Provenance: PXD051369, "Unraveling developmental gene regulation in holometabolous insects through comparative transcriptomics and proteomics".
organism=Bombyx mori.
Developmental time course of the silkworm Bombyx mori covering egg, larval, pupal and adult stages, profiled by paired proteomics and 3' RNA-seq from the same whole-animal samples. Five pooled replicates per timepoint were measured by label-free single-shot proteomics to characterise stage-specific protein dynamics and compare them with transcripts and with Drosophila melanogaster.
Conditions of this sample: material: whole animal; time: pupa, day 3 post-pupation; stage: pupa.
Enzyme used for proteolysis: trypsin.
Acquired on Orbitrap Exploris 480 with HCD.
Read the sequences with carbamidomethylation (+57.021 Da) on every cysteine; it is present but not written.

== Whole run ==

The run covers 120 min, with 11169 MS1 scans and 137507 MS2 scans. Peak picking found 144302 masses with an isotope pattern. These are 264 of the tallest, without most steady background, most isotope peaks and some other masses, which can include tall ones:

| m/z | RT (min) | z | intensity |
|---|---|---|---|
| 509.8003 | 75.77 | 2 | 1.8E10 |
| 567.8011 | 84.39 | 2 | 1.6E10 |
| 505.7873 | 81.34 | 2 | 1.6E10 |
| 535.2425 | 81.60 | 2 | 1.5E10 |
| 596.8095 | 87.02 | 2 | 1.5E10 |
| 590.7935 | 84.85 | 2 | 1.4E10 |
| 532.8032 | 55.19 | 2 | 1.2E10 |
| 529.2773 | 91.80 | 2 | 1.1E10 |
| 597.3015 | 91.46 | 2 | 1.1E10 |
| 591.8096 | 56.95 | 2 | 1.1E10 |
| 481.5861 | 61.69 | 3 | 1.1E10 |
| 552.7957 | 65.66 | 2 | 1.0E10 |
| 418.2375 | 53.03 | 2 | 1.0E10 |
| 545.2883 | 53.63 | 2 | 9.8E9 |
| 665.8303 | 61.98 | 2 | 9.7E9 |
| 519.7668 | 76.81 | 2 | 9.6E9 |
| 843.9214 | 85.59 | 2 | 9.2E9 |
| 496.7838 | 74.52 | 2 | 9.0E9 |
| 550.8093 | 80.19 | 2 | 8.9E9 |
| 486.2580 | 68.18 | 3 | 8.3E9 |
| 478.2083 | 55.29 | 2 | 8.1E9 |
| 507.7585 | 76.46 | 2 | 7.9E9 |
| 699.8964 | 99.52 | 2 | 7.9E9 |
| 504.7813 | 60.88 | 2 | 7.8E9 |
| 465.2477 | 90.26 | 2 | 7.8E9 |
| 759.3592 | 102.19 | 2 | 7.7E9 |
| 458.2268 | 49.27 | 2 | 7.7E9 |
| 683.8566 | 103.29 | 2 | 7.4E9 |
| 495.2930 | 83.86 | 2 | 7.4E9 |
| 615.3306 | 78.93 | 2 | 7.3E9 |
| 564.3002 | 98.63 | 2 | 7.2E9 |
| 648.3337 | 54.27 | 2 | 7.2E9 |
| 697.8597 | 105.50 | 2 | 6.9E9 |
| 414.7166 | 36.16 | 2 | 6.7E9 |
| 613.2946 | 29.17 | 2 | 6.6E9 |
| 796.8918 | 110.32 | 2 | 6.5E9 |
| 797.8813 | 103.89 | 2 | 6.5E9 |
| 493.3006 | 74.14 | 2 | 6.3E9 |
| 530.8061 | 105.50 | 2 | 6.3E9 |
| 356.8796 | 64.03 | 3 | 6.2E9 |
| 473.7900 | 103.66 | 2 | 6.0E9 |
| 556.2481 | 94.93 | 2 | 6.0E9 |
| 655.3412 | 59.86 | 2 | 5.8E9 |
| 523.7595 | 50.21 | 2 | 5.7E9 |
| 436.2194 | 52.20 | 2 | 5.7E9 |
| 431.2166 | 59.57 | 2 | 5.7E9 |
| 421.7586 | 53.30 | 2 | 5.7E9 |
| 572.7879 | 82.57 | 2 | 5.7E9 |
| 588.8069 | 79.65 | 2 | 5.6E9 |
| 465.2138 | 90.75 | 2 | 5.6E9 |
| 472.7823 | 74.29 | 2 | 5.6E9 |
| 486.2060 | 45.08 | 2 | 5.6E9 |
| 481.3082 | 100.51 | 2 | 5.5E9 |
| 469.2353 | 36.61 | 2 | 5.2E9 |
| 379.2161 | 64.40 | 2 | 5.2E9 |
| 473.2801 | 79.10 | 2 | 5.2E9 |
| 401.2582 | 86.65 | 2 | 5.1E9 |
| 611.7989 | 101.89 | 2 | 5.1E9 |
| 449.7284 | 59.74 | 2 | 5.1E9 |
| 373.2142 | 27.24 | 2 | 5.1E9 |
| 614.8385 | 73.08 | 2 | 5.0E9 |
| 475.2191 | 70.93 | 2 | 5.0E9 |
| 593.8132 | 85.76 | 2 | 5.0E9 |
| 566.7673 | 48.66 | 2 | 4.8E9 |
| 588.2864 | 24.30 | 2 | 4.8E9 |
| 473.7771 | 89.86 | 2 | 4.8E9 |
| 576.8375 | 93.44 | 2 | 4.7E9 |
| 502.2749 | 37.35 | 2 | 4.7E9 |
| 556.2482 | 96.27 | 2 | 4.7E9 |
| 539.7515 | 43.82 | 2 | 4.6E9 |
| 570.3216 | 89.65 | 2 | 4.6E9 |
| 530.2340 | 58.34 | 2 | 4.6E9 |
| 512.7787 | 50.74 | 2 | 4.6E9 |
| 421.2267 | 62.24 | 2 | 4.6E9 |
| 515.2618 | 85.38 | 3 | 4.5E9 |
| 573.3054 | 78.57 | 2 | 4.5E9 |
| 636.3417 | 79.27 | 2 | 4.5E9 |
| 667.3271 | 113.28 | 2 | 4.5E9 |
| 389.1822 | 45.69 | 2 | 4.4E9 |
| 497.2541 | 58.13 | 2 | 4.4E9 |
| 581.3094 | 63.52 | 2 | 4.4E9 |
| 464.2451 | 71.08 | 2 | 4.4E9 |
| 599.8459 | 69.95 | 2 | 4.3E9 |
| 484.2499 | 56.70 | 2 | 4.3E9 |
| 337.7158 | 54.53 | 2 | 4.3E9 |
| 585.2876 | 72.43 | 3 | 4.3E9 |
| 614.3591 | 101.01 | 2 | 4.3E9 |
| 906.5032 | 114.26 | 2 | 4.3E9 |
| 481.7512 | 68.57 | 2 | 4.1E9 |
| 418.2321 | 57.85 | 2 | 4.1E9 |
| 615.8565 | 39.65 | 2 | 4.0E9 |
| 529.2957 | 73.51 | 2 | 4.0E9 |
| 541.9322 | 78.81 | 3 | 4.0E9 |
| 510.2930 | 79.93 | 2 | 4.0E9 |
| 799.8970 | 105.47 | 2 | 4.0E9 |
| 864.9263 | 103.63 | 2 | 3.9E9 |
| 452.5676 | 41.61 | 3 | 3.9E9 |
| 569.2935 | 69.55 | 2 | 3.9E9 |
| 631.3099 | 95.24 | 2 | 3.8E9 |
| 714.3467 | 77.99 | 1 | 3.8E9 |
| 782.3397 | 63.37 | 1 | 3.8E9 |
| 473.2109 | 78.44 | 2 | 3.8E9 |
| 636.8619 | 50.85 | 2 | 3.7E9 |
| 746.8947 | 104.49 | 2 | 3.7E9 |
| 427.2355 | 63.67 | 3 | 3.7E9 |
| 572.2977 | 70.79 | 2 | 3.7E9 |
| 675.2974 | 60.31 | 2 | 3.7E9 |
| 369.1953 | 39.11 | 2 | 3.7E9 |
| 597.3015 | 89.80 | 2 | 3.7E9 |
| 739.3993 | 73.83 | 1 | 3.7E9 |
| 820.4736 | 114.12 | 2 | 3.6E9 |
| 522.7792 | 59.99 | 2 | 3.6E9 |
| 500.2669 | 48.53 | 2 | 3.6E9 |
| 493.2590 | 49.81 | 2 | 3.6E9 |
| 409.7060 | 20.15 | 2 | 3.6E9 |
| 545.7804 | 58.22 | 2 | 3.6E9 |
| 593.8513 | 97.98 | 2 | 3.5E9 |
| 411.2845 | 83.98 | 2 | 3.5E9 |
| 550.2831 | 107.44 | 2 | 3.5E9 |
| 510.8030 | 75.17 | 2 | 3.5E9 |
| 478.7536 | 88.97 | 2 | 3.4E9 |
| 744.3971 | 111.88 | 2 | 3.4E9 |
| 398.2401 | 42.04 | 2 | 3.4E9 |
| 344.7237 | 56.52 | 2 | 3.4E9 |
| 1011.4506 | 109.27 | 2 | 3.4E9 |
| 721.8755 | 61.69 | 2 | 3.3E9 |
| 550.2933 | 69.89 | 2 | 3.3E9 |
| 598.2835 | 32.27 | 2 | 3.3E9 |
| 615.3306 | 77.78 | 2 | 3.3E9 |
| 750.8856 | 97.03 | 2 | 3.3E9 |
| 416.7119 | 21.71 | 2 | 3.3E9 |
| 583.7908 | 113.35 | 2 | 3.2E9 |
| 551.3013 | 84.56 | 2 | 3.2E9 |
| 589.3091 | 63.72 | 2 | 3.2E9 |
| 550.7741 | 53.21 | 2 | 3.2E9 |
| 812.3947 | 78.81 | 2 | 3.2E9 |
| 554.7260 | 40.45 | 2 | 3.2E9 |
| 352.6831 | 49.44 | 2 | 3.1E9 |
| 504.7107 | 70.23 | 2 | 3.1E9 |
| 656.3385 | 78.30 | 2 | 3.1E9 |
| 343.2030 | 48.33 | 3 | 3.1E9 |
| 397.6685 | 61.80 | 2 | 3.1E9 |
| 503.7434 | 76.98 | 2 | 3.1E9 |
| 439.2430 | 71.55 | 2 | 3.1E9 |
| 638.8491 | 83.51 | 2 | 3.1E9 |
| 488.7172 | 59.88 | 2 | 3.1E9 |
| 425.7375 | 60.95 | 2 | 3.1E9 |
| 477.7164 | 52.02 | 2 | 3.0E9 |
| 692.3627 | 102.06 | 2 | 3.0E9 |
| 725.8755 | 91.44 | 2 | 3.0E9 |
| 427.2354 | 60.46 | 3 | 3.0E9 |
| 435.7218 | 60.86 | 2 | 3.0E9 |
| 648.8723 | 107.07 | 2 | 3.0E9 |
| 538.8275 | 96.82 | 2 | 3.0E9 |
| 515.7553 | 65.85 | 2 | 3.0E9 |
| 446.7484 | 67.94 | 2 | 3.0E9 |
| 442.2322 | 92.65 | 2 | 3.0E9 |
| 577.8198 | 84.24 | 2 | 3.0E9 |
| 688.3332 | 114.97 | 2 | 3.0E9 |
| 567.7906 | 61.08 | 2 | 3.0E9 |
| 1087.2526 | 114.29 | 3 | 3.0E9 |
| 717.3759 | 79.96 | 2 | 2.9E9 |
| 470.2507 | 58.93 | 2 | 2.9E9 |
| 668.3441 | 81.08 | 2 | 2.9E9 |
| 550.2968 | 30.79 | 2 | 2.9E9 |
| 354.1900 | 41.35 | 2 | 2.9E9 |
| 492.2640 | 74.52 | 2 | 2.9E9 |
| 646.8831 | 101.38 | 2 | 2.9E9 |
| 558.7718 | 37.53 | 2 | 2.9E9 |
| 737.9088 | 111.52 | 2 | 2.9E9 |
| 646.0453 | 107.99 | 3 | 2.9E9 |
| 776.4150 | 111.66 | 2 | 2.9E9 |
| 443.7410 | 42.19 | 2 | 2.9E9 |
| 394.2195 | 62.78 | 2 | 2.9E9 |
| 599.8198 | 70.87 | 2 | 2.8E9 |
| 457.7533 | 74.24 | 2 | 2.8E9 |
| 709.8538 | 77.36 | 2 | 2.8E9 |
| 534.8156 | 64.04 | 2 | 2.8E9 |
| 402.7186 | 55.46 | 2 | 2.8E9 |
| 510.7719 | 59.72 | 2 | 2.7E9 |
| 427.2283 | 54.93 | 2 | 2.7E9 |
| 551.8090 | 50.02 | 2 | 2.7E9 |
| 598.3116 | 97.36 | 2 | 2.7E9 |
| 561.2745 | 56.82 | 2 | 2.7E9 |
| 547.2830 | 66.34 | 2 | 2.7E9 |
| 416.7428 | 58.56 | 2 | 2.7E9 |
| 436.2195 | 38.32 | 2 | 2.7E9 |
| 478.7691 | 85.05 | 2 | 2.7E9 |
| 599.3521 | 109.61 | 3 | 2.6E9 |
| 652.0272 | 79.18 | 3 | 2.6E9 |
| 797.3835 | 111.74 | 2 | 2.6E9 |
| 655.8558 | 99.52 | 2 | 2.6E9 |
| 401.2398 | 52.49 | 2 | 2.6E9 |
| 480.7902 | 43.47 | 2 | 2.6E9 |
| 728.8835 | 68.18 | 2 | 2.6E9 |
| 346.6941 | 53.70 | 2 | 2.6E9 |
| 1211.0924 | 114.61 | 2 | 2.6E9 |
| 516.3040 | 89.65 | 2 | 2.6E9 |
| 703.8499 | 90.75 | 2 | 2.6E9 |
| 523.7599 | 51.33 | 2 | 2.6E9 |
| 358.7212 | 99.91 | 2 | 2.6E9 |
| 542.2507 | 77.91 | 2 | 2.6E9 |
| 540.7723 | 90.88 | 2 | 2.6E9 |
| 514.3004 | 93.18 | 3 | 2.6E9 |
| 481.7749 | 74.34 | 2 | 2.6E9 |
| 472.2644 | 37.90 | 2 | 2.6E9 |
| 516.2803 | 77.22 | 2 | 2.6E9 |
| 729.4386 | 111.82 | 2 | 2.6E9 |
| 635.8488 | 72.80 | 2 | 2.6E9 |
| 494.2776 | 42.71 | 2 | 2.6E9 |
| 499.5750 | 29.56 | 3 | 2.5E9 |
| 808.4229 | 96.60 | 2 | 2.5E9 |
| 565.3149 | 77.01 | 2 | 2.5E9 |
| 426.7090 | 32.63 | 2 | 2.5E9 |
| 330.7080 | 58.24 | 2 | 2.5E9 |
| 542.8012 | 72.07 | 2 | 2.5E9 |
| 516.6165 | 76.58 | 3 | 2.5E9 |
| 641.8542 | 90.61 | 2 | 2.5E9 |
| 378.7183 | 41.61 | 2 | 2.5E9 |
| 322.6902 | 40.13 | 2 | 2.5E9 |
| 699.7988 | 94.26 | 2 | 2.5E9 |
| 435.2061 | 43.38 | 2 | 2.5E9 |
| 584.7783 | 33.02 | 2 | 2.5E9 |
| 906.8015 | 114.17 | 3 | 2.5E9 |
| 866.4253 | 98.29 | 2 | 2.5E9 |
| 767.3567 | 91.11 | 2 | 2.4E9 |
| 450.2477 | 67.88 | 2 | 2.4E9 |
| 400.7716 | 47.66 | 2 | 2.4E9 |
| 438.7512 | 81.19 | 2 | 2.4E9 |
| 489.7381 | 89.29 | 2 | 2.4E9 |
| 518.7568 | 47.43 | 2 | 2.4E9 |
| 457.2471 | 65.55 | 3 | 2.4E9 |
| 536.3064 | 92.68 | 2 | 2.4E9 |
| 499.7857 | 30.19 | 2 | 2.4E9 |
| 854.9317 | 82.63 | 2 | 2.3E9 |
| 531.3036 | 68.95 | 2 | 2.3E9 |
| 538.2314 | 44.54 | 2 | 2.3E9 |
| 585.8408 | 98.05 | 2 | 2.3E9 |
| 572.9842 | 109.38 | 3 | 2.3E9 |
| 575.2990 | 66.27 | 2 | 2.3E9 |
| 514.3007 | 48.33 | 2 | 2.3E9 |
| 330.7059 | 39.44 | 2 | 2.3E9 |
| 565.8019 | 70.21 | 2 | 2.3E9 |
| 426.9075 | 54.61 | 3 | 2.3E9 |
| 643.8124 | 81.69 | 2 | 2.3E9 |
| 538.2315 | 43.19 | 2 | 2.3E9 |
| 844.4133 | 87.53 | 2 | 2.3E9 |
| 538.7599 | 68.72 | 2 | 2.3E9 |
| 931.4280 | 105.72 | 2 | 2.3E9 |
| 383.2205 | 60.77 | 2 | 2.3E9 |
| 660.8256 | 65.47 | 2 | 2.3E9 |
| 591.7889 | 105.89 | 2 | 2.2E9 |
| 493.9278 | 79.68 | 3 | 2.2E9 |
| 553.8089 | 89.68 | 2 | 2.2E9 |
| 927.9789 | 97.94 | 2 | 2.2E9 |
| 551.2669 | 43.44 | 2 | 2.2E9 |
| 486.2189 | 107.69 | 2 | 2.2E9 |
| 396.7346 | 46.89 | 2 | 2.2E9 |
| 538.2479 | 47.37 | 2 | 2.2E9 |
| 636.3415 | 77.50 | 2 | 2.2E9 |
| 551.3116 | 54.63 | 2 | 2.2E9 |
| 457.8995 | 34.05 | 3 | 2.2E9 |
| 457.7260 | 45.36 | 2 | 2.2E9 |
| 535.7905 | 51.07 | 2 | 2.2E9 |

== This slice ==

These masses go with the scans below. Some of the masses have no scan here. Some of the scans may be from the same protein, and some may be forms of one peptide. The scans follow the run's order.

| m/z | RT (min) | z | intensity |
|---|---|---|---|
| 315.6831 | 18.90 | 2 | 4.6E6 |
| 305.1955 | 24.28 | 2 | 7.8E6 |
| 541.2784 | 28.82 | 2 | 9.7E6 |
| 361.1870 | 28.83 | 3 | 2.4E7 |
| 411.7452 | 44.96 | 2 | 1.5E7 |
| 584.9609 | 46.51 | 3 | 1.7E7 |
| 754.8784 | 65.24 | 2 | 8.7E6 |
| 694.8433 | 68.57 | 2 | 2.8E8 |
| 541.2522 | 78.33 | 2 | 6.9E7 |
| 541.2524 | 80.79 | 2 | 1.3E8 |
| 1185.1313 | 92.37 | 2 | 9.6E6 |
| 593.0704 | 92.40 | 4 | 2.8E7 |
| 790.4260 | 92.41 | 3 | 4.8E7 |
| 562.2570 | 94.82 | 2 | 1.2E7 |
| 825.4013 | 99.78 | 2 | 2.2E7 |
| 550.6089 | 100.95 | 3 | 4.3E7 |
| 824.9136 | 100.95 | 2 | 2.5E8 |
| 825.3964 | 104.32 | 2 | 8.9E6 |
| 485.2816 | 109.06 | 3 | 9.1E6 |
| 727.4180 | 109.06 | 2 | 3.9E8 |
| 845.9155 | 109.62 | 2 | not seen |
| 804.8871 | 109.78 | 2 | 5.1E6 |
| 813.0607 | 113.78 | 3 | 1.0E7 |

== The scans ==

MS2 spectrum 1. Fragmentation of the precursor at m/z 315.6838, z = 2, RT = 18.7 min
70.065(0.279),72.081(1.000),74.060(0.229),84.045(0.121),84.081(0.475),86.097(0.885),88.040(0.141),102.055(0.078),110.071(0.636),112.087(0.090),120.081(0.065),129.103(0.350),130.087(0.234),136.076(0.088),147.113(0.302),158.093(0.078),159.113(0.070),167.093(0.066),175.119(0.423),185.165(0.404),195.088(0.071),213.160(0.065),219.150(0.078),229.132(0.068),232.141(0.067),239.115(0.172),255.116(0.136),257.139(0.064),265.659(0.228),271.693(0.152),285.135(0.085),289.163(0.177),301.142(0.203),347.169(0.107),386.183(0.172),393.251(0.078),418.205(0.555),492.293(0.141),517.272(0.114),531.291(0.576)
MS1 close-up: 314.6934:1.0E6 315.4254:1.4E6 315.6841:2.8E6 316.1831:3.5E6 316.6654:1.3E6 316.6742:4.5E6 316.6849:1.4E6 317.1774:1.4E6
Ion assignments: none made
Peptide call: unidentified

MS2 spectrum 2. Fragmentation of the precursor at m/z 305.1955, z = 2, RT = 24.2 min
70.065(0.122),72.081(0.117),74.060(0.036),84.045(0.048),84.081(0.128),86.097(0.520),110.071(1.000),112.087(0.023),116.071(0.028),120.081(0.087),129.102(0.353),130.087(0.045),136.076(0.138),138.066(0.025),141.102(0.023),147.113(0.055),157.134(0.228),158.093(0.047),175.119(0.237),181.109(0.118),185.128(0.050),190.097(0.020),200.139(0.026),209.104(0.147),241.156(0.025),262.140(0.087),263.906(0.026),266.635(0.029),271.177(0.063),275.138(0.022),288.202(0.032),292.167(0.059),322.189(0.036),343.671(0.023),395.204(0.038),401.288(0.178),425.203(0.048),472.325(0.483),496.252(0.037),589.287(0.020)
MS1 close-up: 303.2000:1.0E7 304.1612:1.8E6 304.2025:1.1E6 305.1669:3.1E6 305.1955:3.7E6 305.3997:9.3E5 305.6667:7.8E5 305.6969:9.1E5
Ion assignments: none made
Peptide call: no reliable match

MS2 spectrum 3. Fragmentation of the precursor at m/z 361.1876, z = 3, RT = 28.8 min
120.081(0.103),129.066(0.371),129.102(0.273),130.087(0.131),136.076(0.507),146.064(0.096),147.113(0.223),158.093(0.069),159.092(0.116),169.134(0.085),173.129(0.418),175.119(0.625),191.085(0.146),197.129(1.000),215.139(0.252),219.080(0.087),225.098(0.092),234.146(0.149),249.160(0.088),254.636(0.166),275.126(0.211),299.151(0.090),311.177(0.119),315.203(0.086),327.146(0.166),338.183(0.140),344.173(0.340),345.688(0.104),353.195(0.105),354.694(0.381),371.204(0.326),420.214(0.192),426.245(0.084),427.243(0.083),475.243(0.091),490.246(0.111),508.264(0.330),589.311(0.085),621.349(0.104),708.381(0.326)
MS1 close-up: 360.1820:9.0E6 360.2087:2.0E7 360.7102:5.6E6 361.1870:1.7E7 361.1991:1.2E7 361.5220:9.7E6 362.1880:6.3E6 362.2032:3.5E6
Ion assignments:
147.113	y_1
234.146	y_2
371.204	y_3
508.264	y_4
254.636	y_4^2
621.349	y_5
311.177	y_5^2
708.381	y_6
354.694	y_6^2
420.214	y_7^2
129.102	y_1-H2O
130.087	y_1-NH3
353.195	y_3-H2O
345.688	y_6-H2O^2
215.139	a_2
338.183	int SLH
475.243	int SLHH
Peptide call: EIMSLHHSK
Est. probability: 0.99
From: Superoxide dismutase (Mn sod, Q65Y02)

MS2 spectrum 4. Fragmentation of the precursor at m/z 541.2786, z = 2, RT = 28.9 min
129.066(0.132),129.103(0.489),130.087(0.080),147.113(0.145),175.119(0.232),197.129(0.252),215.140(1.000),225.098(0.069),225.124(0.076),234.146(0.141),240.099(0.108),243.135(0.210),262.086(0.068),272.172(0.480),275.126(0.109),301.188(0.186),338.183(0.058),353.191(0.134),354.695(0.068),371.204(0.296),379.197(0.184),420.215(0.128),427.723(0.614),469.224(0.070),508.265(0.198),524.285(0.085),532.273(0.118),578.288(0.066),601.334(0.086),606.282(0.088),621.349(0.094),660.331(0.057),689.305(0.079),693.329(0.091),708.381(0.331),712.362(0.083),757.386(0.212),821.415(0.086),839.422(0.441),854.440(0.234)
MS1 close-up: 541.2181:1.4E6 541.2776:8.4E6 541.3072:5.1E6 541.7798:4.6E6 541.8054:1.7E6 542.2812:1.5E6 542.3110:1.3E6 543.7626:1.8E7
The same neutral mass as scan 3, at another charge and at about the same time. Shared peaks include that scan's y_1, y_2, y_3, y_4, y_5, y_6, y_6^2 and y_7^2.
Ion assignments:
147.113	y_1
234.146	y_2
371.204	y_3
508.265	y_4
621.349	y_5
708.381	y_6
354.695	y_6^2
839.422	y_7
420.215	y_7^2
243.135	b_2
129.103	y_1-H2O
130.087	y_1-NH3
353.191	y_3-H2O
821.415	y_7-H2O
225.124	b_2-H2O
215.140	a_2
532.273	precursor-H2O^2
225.098	int HS
275.126	int HH
338.183	int SLH
469.224	int MSLH
Peptide call: EIMSLHHSK
Est. probability: 0.99
From: Superoxide dismutase (Mn sod, Q65Y02)

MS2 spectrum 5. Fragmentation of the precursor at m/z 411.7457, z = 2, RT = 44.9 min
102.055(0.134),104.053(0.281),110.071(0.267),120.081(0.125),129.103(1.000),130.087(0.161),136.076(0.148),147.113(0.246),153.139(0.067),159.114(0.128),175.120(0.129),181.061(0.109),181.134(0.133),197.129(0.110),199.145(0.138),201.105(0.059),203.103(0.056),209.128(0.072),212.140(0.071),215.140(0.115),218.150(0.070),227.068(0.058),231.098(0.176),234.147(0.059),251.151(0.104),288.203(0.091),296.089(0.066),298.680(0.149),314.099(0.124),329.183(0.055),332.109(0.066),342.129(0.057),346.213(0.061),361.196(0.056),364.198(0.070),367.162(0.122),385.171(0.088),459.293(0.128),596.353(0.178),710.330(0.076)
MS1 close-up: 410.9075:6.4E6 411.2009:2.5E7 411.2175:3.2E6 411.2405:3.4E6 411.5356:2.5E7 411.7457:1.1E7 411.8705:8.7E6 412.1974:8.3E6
Ion assignments: none made
Peptide call: no confident match

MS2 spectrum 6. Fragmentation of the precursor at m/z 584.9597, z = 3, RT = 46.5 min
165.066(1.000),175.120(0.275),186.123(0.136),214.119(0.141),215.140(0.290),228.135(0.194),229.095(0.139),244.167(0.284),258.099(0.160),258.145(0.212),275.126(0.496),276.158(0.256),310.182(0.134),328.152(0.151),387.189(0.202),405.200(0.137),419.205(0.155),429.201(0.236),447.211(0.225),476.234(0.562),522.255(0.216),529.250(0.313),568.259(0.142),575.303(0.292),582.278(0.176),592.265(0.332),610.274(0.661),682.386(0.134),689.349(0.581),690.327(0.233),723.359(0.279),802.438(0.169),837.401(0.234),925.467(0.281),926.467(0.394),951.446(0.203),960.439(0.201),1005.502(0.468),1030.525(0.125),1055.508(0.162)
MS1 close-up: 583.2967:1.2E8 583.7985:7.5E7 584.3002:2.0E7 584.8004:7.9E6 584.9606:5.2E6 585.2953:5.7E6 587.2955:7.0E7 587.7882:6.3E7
Ion assignments:
276.158	y_2
405.200	y_3
476.234	y_4
575.303	y_5
689.349	y_6
802.438	y_7
1030.525	y_9
275.126	b_2
447.211	b_4
610.274	b_5
723.359	b_6
837.401	b_7
419.205	b_7^2
951.446	b_8
258.145	y_2-H2O
387.189	y_3-H2O
328.152	b_3-H2O
429.201	b_4-H2O
592.265	b_5-H2O
582.278	a_5
186.123	int NV-CO
214.119	int NV
228.135	int IN
229.095	int NN
Peptide call: HHATYINNLNVAEEK
Est. probability: 0.99
From: Superoxide dismutase (Mn sod, Q65Y02)

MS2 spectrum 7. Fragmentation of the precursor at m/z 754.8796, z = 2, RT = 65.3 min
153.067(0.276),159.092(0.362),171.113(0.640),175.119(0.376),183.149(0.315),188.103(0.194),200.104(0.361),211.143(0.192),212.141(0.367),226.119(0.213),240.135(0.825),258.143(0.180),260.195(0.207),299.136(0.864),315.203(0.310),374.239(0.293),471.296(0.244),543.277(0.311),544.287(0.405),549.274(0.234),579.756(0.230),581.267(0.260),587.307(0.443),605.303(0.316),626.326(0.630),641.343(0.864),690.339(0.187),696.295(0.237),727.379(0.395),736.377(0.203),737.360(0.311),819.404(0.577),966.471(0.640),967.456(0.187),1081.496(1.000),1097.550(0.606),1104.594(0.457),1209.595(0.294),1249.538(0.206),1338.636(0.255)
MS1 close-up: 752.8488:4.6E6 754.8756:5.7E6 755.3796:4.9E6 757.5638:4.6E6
Ion assignments:
260.195	y_2
374.239	y_3
819.404	y_7
966.471	y_8
1081.496	y_9
1209.595	y_10
605.303	y_10^2
1338.636	y_11
171.113	b_2
543.277	b_5
690.339	b_6
1249.538	b_11
159.092	imm. W
Peptide call: AVEKDFGSWDNIK
Est. probability: 0.45
Also possible: AVEKDFGSWDNLK - 0.45
The sequence fits with Ile and with Leu.
From: Superoxide dismutase (Mn sod, Q65Y02)

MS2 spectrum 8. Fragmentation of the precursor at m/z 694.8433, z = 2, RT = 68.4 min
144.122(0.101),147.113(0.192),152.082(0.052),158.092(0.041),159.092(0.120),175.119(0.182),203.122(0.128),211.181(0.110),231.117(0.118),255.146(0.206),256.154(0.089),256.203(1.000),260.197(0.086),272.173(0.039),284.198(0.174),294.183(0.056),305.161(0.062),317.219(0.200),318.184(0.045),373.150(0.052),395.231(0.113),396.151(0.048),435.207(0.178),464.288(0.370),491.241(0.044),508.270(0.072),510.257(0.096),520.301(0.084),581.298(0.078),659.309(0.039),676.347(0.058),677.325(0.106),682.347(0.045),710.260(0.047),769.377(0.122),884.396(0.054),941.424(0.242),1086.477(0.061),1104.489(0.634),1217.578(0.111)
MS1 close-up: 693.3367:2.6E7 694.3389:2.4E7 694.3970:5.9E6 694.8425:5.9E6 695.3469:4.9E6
Ion assignments: none made
Peptide call: no confident match

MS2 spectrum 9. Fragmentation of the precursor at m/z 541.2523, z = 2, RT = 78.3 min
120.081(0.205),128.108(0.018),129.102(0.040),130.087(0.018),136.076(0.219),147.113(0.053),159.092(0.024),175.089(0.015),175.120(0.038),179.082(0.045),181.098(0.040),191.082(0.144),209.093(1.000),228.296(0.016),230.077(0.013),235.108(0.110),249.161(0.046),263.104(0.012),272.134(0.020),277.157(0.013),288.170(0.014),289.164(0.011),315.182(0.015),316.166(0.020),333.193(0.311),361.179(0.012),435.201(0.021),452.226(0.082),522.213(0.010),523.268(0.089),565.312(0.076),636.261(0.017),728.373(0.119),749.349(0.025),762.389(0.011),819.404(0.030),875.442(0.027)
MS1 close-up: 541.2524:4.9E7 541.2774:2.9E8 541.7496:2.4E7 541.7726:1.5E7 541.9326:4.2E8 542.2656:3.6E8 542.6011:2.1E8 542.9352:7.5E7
Ion assignments:
147.113	y_1
762.389	y_6
819.404	y_7
263.104	b_2
129.102	y_1-H2O
130.087	y_1-NH3
235.108	a_2
120.081	imm. F
159.092	imm. W
Peptide call: DFGSWDNLK
Est. probability: 0.45
Also possible: DFGSWDNIK - 0.45
The sequence fits with Ile and with Leu.
From: Superoxide dismutase (Mn sod, Q65Y02)
Apparently also in the isolation window: YDKDNLFYIYNR [z=3] - y_1 175.120, y_2 289.164, y_3 452.226, y_4 565.312, b_5 636.261, y_5 728.373, b_6 749.349, y_6 875.442

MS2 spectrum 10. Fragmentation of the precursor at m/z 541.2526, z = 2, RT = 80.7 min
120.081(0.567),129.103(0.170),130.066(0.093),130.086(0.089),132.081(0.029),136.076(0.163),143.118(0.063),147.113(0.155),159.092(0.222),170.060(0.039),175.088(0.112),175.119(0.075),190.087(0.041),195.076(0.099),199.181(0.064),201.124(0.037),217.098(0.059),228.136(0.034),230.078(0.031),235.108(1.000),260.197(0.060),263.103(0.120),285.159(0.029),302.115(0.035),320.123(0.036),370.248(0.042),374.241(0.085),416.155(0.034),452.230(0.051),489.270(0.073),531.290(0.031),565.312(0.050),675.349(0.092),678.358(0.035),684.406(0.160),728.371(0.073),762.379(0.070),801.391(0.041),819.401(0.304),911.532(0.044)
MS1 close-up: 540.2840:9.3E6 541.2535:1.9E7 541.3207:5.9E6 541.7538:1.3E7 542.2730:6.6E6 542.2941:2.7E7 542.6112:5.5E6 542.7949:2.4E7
Ion assignments:
147.113	y_1
260.197	y_2
374.241	y_3
489.270	y_4
675.349	y_5
762.379	y_6
819.401	y_7
263.103	b_2
320.123	b_3
129.103	y_1-H2O
130.086	y_1-NH3
801.391	y_7-H2O
302.115	b_3-H2O
235.108	a_2
228.136	int NL
230.078	int DN
416.155	int WDN
120.081	imm. F
159.092	imm. W
Peptide call: DFGSWDNLK
Est. probability: 0.50
Also possible: DFGSWDNIK - 0.50
The sequence fits with Ile and with Leu.
From: Superoxide dismutase (Mn sod, Q65Y02)

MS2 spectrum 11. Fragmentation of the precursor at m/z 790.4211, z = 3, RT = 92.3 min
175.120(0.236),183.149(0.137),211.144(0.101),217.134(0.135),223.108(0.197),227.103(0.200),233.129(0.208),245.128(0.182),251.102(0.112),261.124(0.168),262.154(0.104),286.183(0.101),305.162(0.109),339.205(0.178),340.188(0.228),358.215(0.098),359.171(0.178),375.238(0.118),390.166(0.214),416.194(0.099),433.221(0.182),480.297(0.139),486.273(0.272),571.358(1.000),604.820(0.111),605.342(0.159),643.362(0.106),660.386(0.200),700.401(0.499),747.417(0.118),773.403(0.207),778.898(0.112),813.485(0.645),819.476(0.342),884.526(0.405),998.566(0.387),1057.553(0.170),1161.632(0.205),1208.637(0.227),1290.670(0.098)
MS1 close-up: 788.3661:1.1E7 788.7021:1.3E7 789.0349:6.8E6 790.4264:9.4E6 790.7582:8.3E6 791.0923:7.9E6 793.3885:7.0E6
Ion assignments:
175.120	y_1
262.154	y_2
375.238	y_3
571.358	y_5
286.183	y_5^2
700.401	y_6
813.485	y_7
884.526	y_8
998.566	y_9
1161.632	y_10
1290.670	y_11
480.297	b_4
819.476	b_7
1208.637	b_10
604.820	b_10^2
778.898	b_13^2
245.128	y_2-NH3
358.215	y_3-NH3
183.149	int LP-CO
211.144	int LP
227.103	int PE
233.129	int PY-CO
261.124	int PY
340.188	int LPE
390.166	int PYE
Peptide call: KHTLPELPYEYNALEPVISR
Est. probability: 0.99
From: Superoxide dismutase (Mn sod, Q65Y02)

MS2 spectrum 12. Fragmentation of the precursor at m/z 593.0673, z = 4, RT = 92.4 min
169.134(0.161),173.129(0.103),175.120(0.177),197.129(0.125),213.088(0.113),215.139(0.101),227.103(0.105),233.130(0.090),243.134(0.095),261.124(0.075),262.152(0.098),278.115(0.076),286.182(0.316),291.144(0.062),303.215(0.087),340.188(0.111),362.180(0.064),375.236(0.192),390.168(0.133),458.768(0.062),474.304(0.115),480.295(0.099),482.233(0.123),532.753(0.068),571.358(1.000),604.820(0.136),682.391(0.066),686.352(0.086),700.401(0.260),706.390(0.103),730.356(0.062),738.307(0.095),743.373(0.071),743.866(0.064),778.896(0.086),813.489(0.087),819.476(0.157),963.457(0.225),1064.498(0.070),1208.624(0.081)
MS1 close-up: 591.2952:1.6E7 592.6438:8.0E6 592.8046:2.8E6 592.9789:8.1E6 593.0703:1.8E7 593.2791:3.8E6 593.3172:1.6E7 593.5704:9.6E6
Same neutral mass as scan 11, in a different charge state and at about the same time. Shared peaks include scan 11's b_13^2, y_1, y_2, y_3, y_5, y_5^2, y_6 and y_7.
Ion assignments:
175.120	y_1
262.152	y_2
375.236	y_3
474.304	y_4
571.358	y_5
286.182	y_5^2
700.401	y_6
813.489	y_7
480.295	b_4
706.390	b_6
819.476	b_7
458.768	b_8^2
1208.624	b_10
604.820	b_10^2
686.352	b_11^2
743.373	b_12^2
778.896	b_13^2
682.391	y_6-H2O
169.134	int PV-CO
197.129	int PV
215.139	int TL
227.103	int PE
233.130	int PY-CO
243.134	int EL
261.124	int PY
278.115	int YN
340.188	int LPE
390.168	int PYE
738.307	int PYEYNA
Peptide call: KHTLPELPYEYNALEPVISR
Est. probability: 0.99
From: Superoxide dismutase (Mn sod, Q65Y02)

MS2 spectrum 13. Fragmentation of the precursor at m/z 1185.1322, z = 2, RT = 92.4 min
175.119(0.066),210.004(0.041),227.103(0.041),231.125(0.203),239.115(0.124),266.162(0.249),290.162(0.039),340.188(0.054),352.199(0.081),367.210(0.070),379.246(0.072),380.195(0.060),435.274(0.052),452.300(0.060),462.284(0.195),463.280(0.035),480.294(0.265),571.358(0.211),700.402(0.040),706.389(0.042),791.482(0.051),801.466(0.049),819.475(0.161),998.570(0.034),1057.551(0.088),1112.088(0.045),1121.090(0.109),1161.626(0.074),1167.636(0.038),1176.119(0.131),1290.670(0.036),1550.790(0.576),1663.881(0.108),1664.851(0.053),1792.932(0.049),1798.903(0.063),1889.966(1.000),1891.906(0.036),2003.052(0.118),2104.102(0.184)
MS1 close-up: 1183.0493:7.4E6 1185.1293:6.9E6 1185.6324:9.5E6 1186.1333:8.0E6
Same neutral mass as scan 11, at another charge and at about the same time. Shared peaks include scan 11's b_4, b_7, y_1, y_5, y_6, y_9, y_10 and y_11.
Ion assignments:
175.119	y_1
571.358	y_5
700.402	y_6
998.570	y_9
1161.626	y_10
1290.670	y_11
1550.790	y_13
1663.881	y_14
1792.932	y_15
1889.966	y_16
2003.052	y_17
2104.102	y_18
1121.090	y_19^2
266.162	b_2
367.210	b_3
480.294	b_4
706.389	b_6
819.475	b_7
1798.903	b_15
1112.088	y_19-H2O^2
462.284	b_4-H2O
801.466	b_7-H2O
452.300	a_4
791.482	a_7
1176.119	precursor-H2O^2
227.103	int PE
239.115	int HT
340.188	int LPE
352.199	int HTL
Peptide call: KHTLPELPYEYNALEPVISR
Est. probability: 0.99
From: Superoxide dismutase (Mn sod, Q65Y02)

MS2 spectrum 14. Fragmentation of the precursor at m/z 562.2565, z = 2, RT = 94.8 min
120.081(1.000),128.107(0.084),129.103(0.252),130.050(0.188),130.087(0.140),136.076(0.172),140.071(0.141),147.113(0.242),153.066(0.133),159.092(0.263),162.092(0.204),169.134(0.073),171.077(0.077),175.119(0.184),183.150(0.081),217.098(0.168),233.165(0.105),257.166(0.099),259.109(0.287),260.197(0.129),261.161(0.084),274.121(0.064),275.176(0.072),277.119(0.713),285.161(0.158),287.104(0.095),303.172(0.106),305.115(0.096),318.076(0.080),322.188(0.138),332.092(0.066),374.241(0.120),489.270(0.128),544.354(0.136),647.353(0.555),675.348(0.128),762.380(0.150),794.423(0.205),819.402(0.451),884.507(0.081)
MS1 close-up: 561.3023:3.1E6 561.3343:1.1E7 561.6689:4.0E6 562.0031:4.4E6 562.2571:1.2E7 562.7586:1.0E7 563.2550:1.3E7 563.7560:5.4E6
Ion assignments:
147.113	y_1
260.197	y_2
374.241	y_3
489.270	y_4
675.348	y_5
762.380	y_6
819.402	y_7
305.115	b_2
129.103	y_1-H2O
130.087	y_1-NH3
287.104	b_2-H2O
130.050	a_1
277.119	a_2
274.121	int SW
120.081	imm. F
159.092	imm. W
Peptide call: (+42.01)-DFGSWDNLK
Est. probability: 0.40
Also possible: (+42.01)-DFGSWDNIK - 0.40; other - 0.20
The sequence fits with Ile and with Leu.
From: Superoxide dismutase (Mn sod, Q65Y02)

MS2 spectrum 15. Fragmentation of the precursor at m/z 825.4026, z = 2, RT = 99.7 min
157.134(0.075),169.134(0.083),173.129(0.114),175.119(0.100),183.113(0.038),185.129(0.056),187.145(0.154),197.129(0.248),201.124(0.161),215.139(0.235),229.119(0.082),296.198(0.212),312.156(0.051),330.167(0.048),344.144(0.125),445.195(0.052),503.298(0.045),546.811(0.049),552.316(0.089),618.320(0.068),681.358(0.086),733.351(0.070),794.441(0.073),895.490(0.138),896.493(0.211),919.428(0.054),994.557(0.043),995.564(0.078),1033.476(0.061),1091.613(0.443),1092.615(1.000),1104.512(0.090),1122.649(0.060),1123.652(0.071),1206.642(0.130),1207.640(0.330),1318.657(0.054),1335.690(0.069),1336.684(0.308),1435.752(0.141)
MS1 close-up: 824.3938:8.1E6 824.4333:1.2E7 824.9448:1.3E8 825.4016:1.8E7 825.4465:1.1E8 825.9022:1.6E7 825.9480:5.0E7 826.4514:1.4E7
Ion assignments:
175.119	y_1
503.298	y_4
618.320	y_5
733.351	y_6
919.428	y_7
1033.476	y_8
1104.512	y_9
185.129	b_2
157.134	a_2
Peptide call: AIFDVANWN(+0.98)DISQR
Est. probability: 0.90
From: Superoxide dismutase (Mn sod, Q65Y02)

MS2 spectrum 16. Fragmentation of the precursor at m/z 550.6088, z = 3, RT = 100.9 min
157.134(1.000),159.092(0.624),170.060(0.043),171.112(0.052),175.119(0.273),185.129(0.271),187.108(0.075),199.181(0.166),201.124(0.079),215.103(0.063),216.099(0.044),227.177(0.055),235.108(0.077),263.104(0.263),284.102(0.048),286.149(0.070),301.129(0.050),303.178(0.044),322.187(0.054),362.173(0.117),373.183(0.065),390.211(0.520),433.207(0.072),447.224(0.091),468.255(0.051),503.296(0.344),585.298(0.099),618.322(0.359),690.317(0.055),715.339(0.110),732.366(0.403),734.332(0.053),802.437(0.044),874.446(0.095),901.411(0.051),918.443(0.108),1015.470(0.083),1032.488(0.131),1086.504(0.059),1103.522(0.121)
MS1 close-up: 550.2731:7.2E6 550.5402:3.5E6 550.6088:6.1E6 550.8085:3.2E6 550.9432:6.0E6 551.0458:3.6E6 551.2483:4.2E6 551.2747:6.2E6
Ion assignments:
175.119	y_1
303.178	y_2
390.211	y_3
503.296	y_4
618.322	y_5
732.366	y_6
918.443	y_7
1032.488	y_8
1103.522	y_9
185.129	b_2
447.224	b_4
286.149	y_2-NH3
373.183	y_3-NH3
715.339	y_6-NH3
901.411	y_7-NH3
1015.470	y_8-NH3
1086.504	y_9-NH3
157.134	a_2
171.112	int VA
187.108	int DV-CO
201.124	int IS
215.103	int DV
216.099	int SQ
235.108	int FD-CO
263.104	int FD
301.129	int NW
362.173	int FDV
433.207	int FDVA
159.092	imm. W
Peptide call: AIFDVANWNDISQR as its M+1 isotope
Est. probability: 0.99
From: Superoxide dismutase (Mn sod, Q65Y02)

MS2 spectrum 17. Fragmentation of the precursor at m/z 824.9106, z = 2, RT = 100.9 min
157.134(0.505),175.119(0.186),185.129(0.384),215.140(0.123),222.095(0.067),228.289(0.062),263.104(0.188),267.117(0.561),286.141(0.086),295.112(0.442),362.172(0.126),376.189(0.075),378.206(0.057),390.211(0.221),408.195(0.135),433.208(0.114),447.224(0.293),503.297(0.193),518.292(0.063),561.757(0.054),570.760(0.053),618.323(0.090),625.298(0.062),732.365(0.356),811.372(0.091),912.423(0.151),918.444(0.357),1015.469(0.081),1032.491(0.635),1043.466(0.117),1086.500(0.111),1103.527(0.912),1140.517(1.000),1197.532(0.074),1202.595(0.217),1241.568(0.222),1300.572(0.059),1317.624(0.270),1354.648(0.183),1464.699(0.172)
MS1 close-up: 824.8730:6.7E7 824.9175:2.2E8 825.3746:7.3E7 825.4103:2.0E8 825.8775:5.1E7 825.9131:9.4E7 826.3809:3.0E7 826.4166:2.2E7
Compared with scan 15, this peptide measures about 0.98 Da lighter. Recurring here: that scan's b_2, y_1, y_4 and y_5. Shifted by that mass: scan 15's y_6 to 732.365, y_7 to 918.444, y_8 to 1032.491, y_9 to 1103.527.
Ion assignments:
175.119	y_1
390.211	y_3
503.297	y_4
618.323	y_5
732.365	y_6
918.444	y_7
1032.491	y_8
1103.527	y_9
1202.595	y_10
1317.624	y_11
1464.699	y_12
185.129	b_2
447.224	b_4
1015.469	y_8-NH3
1086.500	y_9-NH3
157.134	a_2
263.104	int FD
286.141	int DVA
362.172	int FDV
376.189	int IFD
433.208	int FDVA
Peptide call: AIFDVANWNDISQR
Est. probability: 0.99
From: Superoxide dismutase (Mn sod, Q65Y02)
Apparently also in the isolation window: MYLTPMTWSEAYR [z=2] - b_2 295.112, b_3 408.195, y_5 625.298, y_6 811.372, y_7 912.423, y_8 1043.466, y_9 1140.517, y_10 1241.568, y_11 1354.648

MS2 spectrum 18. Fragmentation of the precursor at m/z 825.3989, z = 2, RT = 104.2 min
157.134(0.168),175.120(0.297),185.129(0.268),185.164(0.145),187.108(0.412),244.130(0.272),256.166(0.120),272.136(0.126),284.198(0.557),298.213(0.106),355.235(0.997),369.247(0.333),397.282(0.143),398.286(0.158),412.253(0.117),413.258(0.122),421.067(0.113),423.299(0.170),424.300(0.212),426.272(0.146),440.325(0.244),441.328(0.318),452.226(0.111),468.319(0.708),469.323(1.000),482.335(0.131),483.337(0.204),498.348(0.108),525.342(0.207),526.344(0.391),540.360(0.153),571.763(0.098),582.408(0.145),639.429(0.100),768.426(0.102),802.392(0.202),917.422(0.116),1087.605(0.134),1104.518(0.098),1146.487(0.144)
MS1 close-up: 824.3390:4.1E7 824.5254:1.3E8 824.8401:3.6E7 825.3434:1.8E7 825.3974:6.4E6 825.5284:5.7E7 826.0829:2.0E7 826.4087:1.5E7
Ion assignments: none made
Peptide call: no reliable match

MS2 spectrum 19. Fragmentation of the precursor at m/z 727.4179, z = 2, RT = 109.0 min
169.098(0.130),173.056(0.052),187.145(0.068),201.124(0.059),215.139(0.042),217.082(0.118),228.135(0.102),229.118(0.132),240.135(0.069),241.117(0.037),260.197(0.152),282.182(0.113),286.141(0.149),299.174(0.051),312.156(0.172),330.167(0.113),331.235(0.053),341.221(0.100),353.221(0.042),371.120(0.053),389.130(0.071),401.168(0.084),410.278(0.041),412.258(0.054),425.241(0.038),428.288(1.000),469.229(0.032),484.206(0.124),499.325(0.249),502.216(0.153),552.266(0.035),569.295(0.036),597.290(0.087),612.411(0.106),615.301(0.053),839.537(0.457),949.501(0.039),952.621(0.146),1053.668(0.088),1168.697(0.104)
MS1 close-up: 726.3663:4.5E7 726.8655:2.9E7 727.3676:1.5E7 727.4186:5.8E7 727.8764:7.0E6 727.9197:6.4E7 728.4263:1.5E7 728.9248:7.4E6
Ion assignments:
260.197	y_2
331.235	y_3
428.288	y_4
499.325	y_5
612.411	y_6
839.537	y_8
952.621	y_9
1053.668	y_10
1168.697	y_11
173.056	b_2
286.141	b_3
401.168	b_4
502.216	b_5
615.301	b_6
410.278	y_4-H2O
484.206	b_5-H2O
597.290	b_6-H2O
169.098	int AP
187.145	int TI-CO
201.124	int DI-CO
215.139	int TI
217.082	int DT
228.135	int IN
229.118	int DI
240.135	int APA
282.182	int LAP
299.174	int NLA
312.156	int IDT-H2O
330.167	int IDT
341.221	int IIN
353.221	int LAPA
412.258	int INLA
Peptide call: GDIDTIINLAPALK
Est. probability: 0.99
From: Superoxide dismutase (Mn sod, Q65Y02)

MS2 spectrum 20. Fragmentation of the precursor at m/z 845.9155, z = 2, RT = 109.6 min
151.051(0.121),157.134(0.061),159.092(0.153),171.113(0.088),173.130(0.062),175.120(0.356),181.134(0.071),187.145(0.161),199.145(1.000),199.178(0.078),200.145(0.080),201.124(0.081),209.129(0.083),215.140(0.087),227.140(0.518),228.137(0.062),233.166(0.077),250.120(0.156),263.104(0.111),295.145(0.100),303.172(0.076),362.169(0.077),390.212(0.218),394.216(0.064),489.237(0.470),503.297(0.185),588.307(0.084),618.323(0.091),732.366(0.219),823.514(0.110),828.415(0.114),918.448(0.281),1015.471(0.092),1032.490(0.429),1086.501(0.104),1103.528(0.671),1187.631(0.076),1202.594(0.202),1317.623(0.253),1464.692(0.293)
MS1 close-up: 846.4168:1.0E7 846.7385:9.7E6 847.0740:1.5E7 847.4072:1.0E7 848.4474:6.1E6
Against scan 17, the neutral mass is about 42.01 Da heavier. The peaks in common include that scan's y_5, y_6, y_7, y_8, y_9, y_10, y_11 and y_12. Moved by the same mass: scan 17's b_2 to 227.140, b_4 to 489.237.
Ion assignments:
175.120	y_1
390.212	y_3
503.297	y_4
618.323	y_5
732.366	y_6
918.448	y_7
1032.490	y_8
1103.528	y_9
1202.594	y_10
1317.623	y_11
1464.692	y_12
227.140	b_2
489.237	b_4
588.307	b_5
1015.471	y_8-NH3
1086.501	y_9-NH3
209.129	b_2-H2O
199.145	a_2
171.113	int VA
173.130	int IS-CO
201.124	int IS
263.104	int FD
159.092	imm. W
Peptide call: (+42.01)-AIFDVANWNDISQR
Est. probability: 0.85
Also possible: other - 0.15
From: Superoxide dismutase (Mn sod, Q65Y02)

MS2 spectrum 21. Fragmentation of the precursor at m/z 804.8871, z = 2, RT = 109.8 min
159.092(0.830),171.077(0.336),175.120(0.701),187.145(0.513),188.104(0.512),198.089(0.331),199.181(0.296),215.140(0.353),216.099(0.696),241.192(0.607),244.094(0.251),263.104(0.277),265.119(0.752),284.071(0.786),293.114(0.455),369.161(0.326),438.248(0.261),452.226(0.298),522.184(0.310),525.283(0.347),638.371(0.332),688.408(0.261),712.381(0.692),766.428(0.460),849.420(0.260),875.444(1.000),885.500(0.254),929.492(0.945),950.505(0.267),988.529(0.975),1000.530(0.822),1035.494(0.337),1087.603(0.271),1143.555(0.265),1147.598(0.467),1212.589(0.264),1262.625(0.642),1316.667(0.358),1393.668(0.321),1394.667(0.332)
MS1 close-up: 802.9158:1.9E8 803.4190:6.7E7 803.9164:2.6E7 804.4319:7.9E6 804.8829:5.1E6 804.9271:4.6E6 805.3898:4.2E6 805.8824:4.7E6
Ion assignments: none made
Peptide call: not identified

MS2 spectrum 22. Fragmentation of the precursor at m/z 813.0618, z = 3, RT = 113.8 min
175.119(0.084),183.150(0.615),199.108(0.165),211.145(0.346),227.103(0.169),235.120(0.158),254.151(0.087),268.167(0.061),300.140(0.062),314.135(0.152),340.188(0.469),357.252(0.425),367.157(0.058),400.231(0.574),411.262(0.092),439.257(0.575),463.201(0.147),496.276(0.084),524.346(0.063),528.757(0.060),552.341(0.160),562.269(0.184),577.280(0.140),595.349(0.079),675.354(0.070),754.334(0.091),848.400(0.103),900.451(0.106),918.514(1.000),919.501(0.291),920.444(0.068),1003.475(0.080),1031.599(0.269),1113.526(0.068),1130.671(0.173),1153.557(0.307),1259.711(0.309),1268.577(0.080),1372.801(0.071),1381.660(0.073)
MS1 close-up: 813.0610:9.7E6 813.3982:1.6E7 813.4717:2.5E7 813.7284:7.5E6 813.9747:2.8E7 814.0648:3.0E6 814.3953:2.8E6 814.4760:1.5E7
Ion assignments:
175.119	y_1
400.231	y_3
848.400	y_6
528.757	y_8^2
1153.557	y_9
577.280	y_9^2
1268.577	y_10
227.103	b_2
314.135	b_3
1381.660	b_13
367.157	b_4-H2O
199.108	a_2
439.257	int ILDP
754.334	int PHAWFD
Peptide call: PESAPSLCTILDPHAWFDPQR
Est. probability: 0.90
From: Reticulon-like protein (A0A8R2LYK4)
Apparently also in the isolation window: GVPIEVIPMAYVPIK [z=2] - b_3 254.151, y_3 357.252, b_5 496.276, b_6 595.349, y_8 918.514, y_9 1031.599, y_10 1130.671, y_11 1259.711, y_12 1372.801

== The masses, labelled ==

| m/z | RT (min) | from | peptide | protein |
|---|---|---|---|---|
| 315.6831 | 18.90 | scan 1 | unlabelled | - |
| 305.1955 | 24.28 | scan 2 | unlabelled | - |
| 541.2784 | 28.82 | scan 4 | EIMSLHHSK | Mn sod |
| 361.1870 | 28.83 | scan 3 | EIMSLHHSK | Mn sod |
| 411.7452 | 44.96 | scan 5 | unlabelled | - |
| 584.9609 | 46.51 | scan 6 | HHATYINNLNVAEEK | Mn sod |
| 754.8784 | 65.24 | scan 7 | AVEKDFGSWDNIK (I or L uncertain) | Mn sod |
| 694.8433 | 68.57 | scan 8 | unlabelled | - |
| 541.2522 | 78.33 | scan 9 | DFGSWDNLK (I or L uncertain) | Mn sod |
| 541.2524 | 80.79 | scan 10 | DFGSWDNLK (I or L uncertain) | Mn sod |
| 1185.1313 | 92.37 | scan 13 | KHTLPELPYEYNALEPVISR | Mn sod |
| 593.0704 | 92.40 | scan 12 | KHTLPELPYEYNALEPVISR | Mn sod |
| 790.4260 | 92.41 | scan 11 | KHTLPELPYEYNALEPVISR | Mn sod |
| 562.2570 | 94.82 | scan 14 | (+42.01)-DFGSWDNLK (I or L uncertain) | Mn sod |
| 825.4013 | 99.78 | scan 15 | AIFDVANWN(+0.98)DISQR | Mn sod |
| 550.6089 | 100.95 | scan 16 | AIFDVANWNDISQR as its M+1 isotope | Mn sod |
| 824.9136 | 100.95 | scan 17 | AIFDVANWNDISQR | Mn sod |
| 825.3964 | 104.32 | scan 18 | unlabelled | - |
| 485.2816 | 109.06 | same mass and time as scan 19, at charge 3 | GDIDTIINLAPALK | Mn sod |
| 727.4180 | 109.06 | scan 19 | GDIDTIINLAPALK | Mn sod |
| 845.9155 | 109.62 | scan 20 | (+42.01)-AIFDVANWNDISQR | Mn sod |
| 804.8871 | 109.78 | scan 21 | unlabelled | - |
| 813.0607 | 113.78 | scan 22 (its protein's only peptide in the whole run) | PESAPSLCTILDPHAWFDPQR | Reticulon-like protein (A0A8R2LYK4) (rests on one peptide) |

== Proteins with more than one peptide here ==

- Scans 3, 4, 6, 7, 9, 10, 11, 12, 13, 14, 15, 16, 17, 19 and 20: 7 peptides of Superoxide dismutase (Mn sod, Q65Y02). These scans cover residues 20-63, 71-84, 114-126 and 197-210 of its 216 residues.